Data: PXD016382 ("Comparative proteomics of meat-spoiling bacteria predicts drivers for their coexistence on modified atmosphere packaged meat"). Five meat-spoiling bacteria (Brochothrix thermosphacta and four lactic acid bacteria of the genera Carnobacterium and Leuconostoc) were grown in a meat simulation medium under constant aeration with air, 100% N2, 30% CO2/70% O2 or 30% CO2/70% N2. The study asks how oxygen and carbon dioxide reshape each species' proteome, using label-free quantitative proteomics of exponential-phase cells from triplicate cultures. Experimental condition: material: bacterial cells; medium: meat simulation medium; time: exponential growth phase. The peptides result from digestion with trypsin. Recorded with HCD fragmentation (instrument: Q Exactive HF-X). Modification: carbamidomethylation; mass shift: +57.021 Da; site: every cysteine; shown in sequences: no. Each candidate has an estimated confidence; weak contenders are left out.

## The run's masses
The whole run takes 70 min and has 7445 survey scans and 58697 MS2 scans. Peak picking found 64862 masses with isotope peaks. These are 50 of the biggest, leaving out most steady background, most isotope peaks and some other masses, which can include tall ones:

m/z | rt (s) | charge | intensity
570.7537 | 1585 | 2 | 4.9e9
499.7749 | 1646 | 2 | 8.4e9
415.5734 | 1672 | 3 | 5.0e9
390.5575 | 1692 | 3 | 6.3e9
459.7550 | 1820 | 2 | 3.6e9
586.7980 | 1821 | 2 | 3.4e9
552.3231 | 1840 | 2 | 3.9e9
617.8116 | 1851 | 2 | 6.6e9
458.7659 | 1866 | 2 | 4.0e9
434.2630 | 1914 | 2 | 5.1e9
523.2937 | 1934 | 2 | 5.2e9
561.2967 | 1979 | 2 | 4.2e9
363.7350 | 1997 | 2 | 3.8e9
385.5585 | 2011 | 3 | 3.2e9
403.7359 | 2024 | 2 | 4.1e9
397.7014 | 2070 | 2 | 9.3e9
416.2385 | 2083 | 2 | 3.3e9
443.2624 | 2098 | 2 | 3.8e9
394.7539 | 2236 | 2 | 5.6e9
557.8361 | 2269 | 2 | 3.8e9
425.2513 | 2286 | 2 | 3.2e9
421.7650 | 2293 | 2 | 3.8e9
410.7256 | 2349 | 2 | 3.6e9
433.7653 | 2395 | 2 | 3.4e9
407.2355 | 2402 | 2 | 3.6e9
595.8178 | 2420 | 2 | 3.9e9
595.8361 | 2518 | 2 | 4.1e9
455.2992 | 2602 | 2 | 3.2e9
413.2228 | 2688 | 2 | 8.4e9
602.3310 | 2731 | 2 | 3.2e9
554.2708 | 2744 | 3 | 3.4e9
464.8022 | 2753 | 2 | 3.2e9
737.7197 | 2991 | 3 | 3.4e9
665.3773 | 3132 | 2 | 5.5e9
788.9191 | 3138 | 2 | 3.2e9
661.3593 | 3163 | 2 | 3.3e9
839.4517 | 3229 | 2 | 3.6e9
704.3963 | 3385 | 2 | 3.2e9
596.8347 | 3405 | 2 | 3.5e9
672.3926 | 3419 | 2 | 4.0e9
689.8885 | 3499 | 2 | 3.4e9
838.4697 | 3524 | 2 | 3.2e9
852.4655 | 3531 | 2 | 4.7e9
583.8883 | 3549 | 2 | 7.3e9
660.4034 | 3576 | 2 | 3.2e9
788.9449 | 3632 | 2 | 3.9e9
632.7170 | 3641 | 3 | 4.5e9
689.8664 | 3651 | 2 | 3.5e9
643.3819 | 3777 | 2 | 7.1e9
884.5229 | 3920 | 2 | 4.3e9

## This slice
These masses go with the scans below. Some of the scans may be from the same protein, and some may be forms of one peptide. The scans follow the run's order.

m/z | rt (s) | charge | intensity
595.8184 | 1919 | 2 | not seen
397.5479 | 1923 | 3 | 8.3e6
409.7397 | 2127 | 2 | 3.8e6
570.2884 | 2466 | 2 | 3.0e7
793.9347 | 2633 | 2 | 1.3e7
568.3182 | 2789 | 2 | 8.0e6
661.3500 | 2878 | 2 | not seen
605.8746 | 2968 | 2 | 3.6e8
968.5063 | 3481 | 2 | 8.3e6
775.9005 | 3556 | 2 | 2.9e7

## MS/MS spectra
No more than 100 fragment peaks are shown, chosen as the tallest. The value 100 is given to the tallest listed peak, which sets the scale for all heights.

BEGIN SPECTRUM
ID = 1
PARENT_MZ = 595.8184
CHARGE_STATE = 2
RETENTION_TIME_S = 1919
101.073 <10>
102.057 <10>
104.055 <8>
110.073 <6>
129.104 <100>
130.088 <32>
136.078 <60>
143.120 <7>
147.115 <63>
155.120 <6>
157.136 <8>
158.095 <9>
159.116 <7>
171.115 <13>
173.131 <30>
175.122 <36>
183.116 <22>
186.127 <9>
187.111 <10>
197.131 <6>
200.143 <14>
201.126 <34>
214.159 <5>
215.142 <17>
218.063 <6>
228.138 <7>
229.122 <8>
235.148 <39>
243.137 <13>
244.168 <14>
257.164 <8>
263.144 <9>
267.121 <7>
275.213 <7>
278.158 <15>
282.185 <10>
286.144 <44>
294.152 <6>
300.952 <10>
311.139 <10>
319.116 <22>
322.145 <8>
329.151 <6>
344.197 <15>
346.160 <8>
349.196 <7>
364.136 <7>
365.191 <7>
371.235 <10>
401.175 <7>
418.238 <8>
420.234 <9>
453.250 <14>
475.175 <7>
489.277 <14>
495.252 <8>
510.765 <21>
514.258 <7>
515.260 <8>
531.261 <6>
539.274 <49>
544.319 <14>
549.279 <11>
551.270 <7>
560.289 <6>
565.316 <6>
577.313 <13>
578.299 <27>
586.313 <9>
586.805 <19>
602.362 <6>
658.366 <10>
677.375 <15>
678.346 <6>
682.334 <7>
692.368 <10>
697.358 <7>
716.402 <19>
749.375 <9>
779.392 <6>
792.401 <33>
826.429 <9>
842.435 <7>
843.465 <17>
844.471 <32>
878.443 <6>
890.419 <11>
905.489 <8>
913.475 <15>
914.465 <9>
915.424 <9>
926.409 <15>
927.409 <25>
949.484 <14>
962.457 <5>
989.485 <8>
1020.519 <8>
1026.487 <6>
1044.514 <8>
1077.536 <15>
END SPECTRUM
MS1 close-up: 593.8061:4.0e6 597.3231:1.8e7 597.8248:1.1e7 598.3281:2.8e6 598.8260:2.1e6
Assigned peaks:
147.115: y1
278.158: y2
349.196: y3
420.234: y4
549.279: y5
677.375: y6
792.401: y7
905.489: y8
453.250: y8 2+
1020.519: y9
510.765: y9 2+
1077.536: y10
539.274: y10 2+
171.115: b2
286.144: b3
514.258: b5
842.435: b8
913.475: b9
1044.514: b10
129.104: y1-H2O
130.088: y1-NH3
143.120: a2
586.805: prec-H2O 2+
401.175: int GDID
102.057: immonium E
104.055: immonium M
Sequences that fit:
1. LGDIDKEAAMK, probability 99%
Protein: Heptaprenyl diphosphate synthase (CNY62_09835, A0A1D2L037)

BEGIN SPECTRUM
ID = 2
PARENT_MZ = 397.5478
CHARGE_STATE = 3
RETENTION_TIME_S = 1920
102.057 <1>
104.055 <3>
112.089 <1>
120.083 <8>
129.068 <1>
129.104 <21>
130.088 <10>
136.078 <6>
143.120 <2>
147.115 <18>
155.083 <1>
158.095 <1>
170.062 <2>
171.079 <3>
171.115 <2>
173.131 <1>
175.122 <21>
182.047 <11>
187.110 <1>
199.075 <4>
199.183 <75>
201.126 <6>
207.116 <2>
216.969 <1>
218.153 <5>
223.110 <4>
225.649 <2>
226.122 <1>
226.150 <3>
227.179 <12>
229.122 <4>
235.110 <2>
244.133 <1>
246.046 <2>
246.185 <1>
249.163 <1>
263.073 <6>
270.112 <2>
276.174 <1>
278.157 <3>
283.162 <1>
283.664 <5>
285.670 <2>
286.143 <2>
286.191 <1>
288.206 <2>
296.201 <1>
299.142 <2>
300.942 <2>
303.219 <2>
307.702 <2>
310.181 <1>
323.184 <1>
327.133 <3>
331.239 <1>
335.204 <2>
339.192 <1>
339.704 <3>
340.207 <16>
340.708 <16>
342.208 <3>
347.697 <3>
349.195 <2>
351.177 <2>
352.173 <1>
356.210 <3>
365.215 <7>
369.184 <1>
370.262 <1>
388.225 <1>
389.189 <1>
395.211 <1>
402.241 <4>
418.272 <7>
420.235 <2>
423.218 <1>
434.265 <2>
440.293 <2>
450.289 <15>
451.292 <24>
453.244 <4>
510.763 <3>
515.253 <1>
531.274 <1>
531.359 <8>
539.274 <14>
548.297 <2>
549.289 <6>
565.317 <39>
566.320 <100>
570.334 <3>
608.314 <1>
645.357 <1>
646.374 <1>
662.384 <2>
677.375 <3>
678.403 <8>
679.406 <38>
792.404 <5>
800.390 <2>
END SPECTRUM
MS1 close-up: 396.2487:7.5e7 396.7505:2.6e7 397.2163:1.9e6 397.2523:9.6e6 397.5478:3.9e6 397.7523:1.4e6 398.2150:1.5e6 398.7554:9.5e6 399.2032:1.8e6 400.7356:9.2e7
Same neutral mass as scan 1, at another charge and at about the same time. The peaks in common include scan 1's y2, y3, y4, y6, y7, y8 2+, y9 2+ and y10 2+.
Assigned peaks:
147.115: y1
278.157: y2
349.195: y3
420.235: y4
677.375: y6
339.192: y6 2+
792.404: y7
453.244: y8 2+
510.763: y9 2+
539.274: y10 2+
171.115: b2
286.143: b3
129.104: y1-H2O
130.088: y1-NH3
143.120: a2
102.057: immonium E
104.055: immonium M
Sequences that fit:
1. LGDIDKEAAMK, probability 90%
Protein: Heptaprenyl diphosphate synthase (CNY62_09835, A0A1D2L037)

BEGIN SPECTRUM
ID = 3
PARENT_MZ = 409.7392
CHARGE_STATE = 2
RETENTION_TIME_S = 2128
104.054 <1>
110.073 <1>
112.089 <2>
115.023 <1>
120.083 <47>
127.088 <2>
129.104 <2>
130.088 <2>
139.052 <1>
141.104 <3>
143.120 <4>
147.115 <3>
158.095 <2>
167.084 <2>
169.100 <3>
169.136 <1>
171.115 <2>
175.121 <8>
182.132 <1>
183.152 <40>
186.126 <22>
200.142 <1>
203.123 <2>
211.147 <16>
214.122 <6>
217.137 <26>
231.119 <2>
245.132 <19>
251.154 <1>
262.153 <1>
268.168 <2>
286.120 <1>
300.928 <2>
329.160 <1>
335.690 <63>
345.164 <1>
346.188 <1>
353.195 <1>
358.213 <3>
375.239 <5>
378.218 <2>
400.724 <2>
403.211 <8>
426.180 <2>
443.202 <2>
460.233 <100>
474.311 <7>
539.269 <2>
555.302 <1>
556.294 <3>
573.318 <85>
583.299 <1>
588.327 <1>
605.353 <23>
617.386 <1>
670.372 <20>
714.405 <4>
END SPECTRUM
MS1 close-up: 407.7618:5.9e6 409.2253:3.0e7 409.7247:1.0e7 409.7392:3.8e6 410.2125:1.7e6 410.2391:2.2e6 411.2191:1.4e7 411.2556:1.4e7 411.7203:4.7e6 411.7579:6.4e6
Assigned peaks:
175.121: y1
262.153: y2
375.239: y3
474.311: y4
605.353: y5
214.122: b2
345.164: b3
158.095: y1-NH3
358.213: y3-NH3
588.327: y5-NH3
186.126: a2
104.054: immonium M
112.089: immonium R-NH3
Sequences that fit:
1. NVMVISR, probability 90%
Protein: Putative integral inner membrane protein (BTBSAS_70063, A0A2X0PVC3)
Further peaks fit a co-eluting peptide: FPLGGNGR, 2+, precursor 409.23. Ions: b2 245.132, y3 346.188, y4 403.211, y5 460.233, y6 573.318, y7 670.372

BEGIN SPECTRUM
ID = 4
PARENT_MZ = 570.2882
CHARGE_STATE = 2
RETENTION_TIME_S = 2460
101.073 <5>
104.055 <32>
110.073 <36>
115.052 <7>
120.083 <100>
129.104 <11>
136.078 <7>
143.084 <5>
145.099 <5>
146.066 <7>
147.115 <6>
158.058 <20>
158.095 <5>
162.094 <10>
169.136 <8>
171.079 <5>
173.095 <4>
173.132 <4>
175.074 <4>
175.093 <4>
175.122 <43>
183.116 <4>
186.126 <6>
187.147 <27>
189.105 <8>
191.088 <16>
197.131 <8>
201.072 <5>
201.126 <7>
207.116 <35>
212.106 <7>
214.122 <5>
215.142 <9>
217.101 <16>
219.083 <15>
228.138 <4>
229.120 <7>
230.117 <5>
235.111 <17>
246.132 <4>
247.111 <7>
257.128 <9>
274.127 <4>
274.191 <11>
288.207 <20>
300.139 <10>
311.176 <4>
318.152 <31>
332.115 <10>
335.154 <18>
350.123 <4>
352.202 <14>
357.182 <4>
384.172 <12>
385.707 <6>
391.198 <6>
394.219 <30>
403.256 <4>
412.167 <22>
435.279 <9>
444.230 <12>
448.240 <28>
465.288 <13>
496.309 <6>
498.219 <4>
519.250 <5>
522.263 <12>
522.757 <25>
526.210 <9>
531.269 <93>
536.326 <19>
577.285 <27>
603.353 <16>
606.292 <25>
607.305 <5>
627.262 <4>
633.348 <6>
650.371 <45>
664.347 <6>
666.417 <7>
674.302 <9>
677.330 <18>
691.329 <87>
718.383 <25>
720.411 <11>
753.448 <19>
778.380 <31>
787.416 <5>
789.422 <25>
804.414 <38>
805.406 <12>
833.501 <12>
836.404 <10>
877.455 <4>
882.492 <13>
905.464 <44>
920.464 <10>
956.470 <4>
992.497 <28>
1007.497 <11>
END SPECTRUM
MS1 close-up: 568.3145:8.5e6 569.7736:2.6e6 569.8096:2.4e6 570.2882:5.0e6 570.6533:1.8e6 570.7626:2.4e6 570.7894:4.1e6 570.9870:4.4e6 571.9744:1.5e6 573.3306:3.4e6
Assigned peaks:
175.122: y1
335.154: y2
448.240: y3
577.285: y4
691.329: y5
804.414: y6
905.464: y7
992.497: y8
235.111: b2
158.095: y1-NH3
674.302: y5-NH3
444.230: y7-H2O 2+
217.101: b2-H2O
318.152: b3-H2O
787.416: b7-H2O
207.116: a2
357.182: int LNE
120.083: immonium F
Sequences that fit:
1. FSTLNEICR, probability 99%
Protein: Transcriptional regulator (yozG, A0A1D2LGH6)

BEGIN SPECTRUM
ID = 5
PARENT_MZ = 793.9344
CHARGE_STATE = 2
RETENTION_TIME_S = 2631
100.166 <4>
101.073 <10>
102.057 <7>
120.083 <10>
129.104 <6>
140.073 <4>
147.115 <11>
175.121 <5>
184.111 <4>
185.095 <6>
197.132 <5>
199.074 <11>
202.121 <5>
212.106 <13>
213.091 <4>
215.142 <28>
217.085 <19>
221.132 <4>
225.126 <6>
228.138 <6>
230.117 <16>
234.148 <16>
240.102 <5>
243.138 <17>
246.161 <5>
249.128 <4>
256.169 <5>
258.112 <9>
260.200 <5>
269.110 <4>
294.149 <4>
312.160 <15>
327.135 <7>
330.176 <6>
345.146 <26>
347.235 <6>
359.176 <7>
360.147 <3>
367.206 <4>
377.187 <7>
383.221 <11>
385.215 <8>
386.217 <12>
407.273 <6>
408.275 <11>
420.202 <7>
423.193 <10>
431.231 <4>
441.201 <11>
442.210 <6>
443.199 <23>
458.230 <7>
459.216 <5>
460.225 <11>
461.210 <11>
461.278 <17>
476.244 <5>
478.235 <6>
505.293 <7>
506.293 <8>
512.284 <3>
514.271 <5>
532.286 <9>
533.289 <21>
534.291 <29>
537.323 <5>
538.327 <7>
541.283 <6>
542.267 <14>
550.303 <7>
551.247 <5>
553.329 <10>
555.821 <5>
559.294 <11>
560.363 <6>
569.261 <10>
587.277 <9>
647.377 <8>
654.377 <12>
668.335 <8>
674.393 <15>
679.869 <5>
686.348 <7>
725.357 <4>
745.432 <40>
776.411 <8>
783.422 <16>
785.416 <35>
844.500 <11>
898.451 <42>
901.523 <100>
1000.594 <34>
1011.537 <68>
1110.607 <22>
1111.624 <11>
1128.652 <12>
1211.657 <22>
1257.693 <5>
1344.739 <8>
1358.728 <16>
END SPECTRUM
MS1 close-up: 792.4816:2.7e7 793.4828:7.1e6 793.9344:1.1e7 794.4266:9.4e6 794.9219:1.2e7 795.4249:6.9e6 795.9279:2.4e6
Assigned peaks:
147.115: y1
234.148: y2
347.235: y3
461.278: y4
674.393: y6
745.432: y7
844.500: y8
901.523: y9
1000.594: y10
1128.652: y11
1257.693: y12
1344.739: y13
243.138: b2
459.216: b4
587.277: b5
686.348: b6
129.104: y1-H2O
1111.624: y11-NH3
555.821: y11-H2O 2+
225.126: b2-H2O
312.160: b3-H2O
441.201: b4-H2O
569.261: b5-H2O
668.335: b6-H2O
725.357: b7-H2O
102.057: a1
215.142: a2
785.416: prec-NH3 2+
228.138: int GVA
256.169: int VGV
327.135: int SEQ-H2O
345.146: int SEQ
458.230: int LSEQ
101.073: immonium Q
Sequences that fit:
1. ELSEQVGVANVNLSK, probability 99%
Protein: Transcriptional regulator (yozG, A0A1D2LGH6)

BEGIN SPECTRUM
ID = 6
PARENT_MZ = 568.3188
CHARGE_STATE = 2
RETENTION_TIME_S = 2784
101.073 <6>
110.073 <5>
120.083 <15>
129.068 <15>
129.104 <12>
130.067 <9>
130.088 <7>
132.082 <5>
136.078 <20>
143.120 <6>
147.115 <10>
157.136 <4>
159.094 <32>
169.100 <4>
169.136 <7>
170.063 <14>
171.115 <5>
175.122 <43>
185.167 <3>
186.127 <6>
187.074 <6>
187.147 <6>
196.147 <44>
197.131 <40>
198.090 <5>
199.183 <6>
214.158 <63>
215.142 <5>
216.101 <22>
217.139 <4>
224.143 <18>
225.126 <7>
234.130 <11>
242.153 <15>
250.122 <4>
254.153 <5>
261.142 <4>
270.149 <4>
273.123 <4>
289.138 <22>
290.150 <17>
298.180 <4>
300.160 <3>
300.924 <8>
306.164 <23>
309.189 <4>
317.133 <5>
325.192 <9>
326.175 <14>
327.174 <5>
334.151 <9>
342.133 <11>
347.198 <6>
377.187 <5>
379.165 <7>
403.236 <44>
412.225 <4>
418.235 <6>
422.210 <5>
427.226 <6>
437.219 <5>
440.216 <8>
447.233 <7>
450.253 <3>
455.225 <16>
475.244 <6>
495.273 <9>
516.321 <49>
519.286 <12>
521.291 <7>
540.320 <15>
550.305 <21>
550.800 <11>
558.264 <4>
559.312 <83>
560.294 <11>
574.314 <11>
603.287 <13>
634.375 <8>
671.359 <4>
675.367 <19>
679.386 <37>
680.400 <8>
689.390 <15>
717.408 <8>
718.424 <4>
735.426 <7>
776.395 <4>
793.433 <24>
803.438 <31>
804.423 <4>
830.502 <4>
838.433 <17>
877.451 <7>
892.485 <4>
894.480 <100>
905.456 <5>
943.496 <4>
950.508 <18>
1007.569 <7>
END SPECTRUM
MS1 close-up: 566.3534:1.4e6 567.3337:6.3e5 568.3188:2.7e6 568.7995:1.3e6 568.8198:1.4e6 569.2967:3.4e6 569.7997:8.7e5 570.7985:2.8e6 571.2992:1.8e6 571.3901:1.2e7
Assigned peaks:
175.122: y1
290.150: y2
403.236: y3
516.321: y4
679.386: y5
793.433: y6
894.480: y7
1007.569: y8
242.153: b2
273.123: y2-NH3
877.451: y7-NH3
224.143: b2-H2O
225.126: b2-NH3
325.192: b3-H2O
326.175: b3-NH3
440.216: b4-NH3
603.287: b5-NH3
943.496: b8-H2O
101.073: a1
214.158: a2
559.312: prec-H2O 2+
187.147: int IT-CO
197.131: int IT-H2O
198.090: int TN-H2O
215.142: int IT
216.101: int TN
379.165: int TNY
136.078: immonium Y
Sequences that fit:
1. QITNYLLDR, probability 99%
Protein: Heptaprenyl diphosphate synthase (CNY62_09835, A0A1D2L037)
Further peaks fit a co-eluting peptide: WFNGLTAAEK, 2+, precursor 568.80. Ions: y1 147.115, y3 347.198, y4 418.235, y5 519.286, y7 689.390, y8 803.438, y9 950.508

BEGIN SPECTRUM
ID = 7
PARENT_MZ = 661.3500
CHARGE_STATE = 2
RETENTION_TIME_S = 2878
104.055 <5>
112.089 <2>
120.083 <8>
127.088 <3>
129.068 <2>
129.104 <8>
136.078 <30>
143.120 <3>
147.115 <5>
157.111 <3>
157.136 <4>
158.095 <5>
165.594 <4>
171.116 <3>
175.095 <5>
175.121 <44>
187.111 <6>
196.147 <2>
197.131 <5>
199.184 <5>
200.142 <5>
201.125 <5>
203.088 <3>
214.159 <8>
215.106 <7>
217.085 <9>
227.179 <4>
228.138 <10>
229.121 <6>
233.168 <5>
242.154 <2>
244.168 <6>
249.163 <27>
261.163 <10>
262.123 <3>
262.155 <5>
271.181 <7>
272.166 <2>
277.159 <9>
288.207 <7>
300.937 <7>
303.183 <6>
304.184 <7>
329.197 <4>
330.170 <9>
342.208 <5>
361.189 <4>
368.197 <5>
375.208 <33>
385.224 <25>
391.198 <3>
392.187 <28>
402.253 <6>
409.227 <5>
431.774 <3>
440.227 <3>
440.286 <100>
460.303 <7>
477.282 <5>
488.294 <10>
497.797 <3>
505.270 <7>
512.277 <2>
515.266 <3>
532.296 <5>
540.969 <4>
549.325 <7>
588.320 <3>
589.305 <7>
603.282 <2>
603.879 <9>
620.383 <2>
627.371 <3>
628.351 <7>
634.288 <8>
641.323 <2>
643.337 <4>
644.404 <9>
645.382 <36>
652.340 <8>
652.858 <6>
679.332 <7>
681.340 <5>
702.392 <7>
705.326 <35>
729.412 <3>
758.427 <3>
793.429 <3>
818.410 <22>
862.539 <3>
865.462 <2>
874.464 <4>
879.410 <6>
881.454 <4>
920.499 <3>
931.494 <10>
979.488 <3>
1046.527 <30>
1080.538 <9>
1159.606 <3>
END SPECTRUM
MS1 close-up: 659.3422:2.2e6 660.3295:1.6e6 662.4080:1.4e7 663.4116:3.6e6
Against scan 6, the neutral mass is about 186.06 Da heavier. Shared peaks include scan 6's b2. Moved by the same mass: scan 6's y1 to 361.189 (y3 here), y3 to 589.305 (y5 here), y4 to 702.392 (y6 here), y5 to 865.462 (y7 here), y6 to 979.488 (y8 here).
Assigned peaks:
361.189: y3
589.305: y5
702.392: y6
865.462: y7
979.488: y8
1080.538: y9
242.154: b2
588.320: y10-H2O 2+
440.227: b4-NH3
603.282: b5-NH3
214.159: a2
652.340: prec-H2O 2+
112.089: immonium R-NH3
136.078: immonium Y
Sequences that fit:
1. QITNYLLDRAD, probability 90%
Protein: Heptaprenyl diphosphate synthase (CNY62_09835, A0A1D2L037)
Further peaks fit a co-eluting peptide: YLDLIANEESR, 2+, precursor 661.84. Ions: y1 175.121, y2 262.155, b2 277.159, y3 391.198, b3 392.187, b4 505.270, y5 634.288, y6 705.326, y7 818.410, y8 931.494, y9 1046.527, y10 1159.606

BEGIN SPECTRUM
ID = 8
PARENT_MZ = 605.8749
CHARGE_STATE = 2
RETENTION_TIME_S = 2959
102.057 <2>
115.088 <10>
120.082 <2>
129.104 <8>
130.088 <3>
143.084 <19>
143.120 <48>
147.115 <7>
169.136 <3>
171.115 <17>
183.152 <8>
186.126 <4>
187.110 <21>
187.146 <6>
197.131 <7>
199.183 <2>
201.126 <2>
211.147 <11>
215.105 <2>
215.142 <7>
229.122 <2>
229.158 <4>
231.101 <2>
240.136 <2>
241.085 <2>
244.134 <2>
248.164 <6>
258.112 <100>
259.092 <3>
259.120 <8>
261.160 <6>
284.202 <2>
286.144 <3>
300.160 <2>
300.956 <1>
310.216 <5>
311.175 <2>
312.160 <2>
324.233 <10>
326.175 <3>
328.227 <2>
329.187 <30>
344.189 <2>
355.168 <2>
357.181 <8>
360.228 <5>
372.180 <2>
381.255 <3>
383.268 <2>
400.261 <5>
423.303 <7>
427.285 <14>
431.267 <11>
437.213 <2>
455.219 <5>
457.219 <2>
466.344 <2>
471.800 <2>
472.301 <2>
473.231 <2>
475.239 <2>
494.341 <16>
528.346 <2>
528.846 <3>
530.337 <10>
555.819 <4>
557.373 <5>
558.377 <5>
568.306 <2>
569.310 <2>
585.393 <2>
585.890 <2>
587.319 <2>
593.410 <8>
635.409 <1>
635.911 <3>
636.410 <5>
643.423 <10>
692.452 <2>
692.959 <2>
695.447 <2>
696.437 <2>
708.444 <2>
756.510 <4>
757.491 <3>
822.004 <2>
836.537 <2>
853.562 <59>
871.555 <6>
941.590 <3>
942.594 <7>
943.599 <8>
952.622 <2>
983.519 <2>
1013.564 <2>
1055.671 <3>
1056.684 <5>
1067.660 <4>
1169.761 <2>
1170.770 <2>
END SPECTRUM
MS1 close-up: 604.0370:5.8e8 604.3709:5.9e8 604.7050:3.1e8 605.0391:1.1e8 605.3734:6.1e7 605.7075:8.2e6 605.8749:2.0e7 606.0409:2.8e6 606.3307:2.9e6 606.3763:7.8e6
Assigned peaks:
147.115: y1
261.160: y2
360.228: y3
431.267: y4
530.337: y5
643.423: y6
756.510: y7
853.562: y8
427.285: y8 2+
1067.660: y10
143.084: b2
258.112: b3
357.181: b4
129.104: y1-H2O
130.088: y1-NH3
244.134: y2-NH3
836.537: y8-NH3
115.088: a2
329.187: a4
143.120: int VA-CO
169.136: int VP-CO
171.115: int VA
183.152: int PI-CO
187.110: int DV-CO
197.131: int VP
211.147: int PI
215.105: int DV
284.202: int IVA
286.144: int ADV
310.216: int VPI
312.160: int DVP
324.233: int PII
383.268: int IVAV
423.303: int VPII
494.341: int PIIVA
593.410: int PIIVAV
Sequences that fit:
1. AADVPIIVAVNK via the M+1 peak, probability 90%
Protein: Translation initiation factor IF-2 (infB, A0A1D2K5S3)

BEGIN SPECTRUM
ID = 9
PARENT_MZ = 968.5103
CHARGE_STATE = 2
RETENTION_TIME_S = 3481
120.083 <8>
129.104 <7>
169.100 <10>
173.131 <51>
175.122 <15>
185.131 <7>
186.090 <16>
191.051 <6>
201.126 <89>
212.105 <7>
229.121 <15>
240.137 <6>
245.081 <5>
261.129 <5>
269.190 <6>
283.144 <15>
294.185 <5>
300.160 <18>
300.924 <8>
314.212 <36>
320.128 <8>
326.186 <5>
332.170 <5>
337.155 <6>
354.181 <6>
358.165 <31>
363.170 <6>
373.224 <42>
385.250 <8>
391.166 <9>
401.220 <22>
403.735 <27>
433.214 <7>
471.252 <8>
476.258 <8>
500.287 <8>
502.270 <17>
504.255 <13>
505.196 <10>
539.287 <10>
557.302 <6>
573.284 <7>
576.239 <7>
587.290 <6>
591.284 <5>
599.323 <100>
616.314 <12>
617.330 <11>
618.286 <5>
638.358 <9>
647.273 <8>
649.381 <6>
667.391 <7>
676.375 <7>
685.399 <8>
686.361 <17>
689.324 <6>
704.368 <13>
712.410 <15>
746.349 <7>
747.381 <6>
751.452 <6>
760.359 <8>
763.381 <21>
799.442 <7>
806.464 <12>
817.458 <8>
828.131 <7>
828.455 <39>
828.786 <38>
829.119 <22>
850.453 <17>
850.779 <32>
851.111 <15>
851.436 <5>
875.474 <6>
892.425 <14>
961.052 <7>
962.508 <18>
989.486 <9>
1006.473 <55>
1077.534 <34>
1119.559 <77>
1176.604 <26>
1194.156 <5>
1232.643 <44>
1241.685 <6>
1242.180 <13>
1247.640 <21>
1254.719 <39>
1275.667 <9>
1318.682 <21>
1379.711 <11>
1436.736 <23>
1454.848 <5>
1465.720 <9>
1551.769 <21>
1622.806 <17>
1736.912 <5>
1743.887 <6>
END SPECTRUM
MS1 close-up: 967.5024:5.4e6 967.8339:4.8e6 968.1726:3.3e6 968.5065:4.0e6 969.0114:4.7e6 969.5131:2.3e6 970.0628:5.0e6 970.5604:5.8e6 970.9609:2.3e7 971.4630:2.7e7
Assigned peaks:
175.122: y1
373.224: y3
502.270: y4
616.314: y5
763.381: y6
892.425: y7
1006.473: y8
1119.559: y9
1232.643: y10
1379.711: y11
1436.736: y12
1551.769: y13
1622.806: y14
201.126: b2
314.212: b3
385.250: b4
557.302: b6
704.368: b7
817.458: b8
539.287: b6-H2O
686.361: b7-H2O
799.442: b8-H2O
1743.887: b16-H2O
173.131: a2
676.375: a7
300.160: int IAN(deam)
320.128: int N(deam)GF
391.166: int NEF
433.214: int N(deam)GFI
504.255: int INEF
120.083: immonium F
Sequences that fit:
1. TVIAN(deam)GFIINEFNEPTR, probability 99%
Protein: Dihydroorotase (pyrC, A0A1D2LDK1)

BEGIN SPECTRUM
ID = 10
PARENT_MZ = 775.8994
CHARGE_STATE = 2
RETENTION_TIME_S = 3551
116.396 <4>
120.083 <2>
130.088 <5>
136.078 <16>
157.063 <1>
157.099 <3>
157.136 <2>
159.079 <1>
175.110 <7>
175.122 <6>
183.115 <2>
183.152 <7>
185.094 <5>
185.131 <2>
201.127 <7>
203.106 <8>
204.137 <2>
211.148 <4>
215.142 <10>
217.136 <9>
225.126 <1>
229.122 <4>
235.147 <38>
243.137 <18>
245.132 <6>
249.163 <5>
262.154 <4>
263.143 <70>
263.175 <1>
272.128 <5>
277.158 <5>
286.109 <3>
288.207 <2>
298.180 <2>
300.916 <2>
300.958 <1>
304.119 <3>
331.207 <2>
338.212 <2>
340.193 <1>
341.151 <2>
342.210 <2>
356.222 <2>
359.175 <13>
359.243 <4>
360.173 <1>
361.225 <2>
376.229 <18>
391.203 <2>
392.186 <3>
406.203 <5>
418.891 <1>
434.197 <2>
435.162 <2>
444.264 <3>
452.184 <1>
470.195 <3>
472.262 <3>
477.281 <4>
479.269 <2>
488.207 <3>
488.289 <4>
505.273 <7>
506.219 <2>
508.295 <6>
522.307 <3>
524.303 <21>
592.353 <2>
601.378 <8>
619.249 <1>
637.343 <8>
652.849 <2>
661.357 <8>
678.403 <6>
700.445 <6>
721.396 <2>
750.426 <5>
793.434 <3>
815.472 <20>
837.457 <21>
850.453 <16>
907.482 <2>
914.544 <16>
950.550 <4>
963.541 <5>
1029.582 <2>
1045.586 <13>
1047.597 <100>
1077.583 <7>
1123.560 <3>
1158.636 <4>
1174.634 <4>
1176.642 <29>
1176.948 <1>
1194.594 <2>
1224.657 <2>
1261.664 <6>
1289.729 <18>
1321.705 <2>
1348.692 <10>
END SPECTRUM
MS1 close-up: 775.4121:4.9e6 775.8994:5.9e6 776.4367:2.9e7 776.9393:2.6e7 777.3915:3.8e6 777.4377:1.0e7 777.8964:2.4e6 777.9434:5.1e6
Assigned peaks:
175.122: y1
288.207: y2
359.243: y3
488.289: y4
601.378: y5
700.445: y6
815.472: y7
914.544: y8
1045.586: y9
1174.634: y10
1261.664: y11
1348.692: y12
203.106: b2
506.219: b5
185.094: b2-H2O
272.128: b3-H2O
488.207: b5-H2O
619.249: b6-H2O
175.110: a2
Sequences that fit:
1. TTSSEMVDVLEAIR, probability 99%
Protein: Heptaprenyl diphosphate synthase (CNY62_09835, A0A1D2L037)
Further peaks fit a co-eluting peptide: VYIEPISLEFVSR, 2+, precursor 776.44. Ions: y2 262.154, b2 263.143, y3 361.225, b3 376.229, b4 505.273, y4 508.295, y5 637.343, y6 750.426, y7 837.457, y8 950.550, y9 1047.597, y10 1176.642, y11 1289.729

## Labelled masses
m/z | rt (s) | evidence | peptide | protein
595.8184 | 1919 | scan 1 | LGDIDKEAAMK | Heptaprenyl diphosphate synthase (A0A1D2L037)
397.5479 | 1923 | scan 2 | LGDIDKEAAMK | Heptaprenyl diphosphate synthase (A0A1D2L037)
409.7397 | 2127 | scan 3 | NVMVISR | Putative integral inner membrane protein (A0A2X0PVC3)
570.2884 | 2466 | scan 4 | FSTLNEICR | yozG
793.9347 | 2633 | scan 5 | ELSEQVGVANVNLSK | yozG
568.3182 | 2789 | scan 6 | QITNYLLDR | Heptaprenyl diphosphate synthase (A0A1D2L037)
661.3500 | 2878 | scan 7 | QITNYLLDRAD | Heptaprenyl diphosphate synthase (A0A1D2L037)
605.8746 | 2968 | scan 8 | AADVPIIVAVNK via the M+1 peak | infB
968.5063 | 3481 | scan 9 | TVIAN(deam)GFIINEFNEPTR | pyrC
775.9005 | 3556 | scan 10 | TTSSEMVDVLEAIR | Heptaprenyl diphosphate synthase (A0A1D2L037)

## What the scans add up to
- Scans 1, 2, 6, 7 and 10: 4 peptides of Heptaprenyl diphosphate synthase (CNY62_09835, A0A1D2L037). These scans cover residues 67-77, 268-281 and 318-328 of its 328 residues.
- Scans 4 and 5: 2 peptides of Transcriptional regulator (yozG, A0A1D2LGH6). These scans cover residues 20-34 and 45-53 of its 68 residues.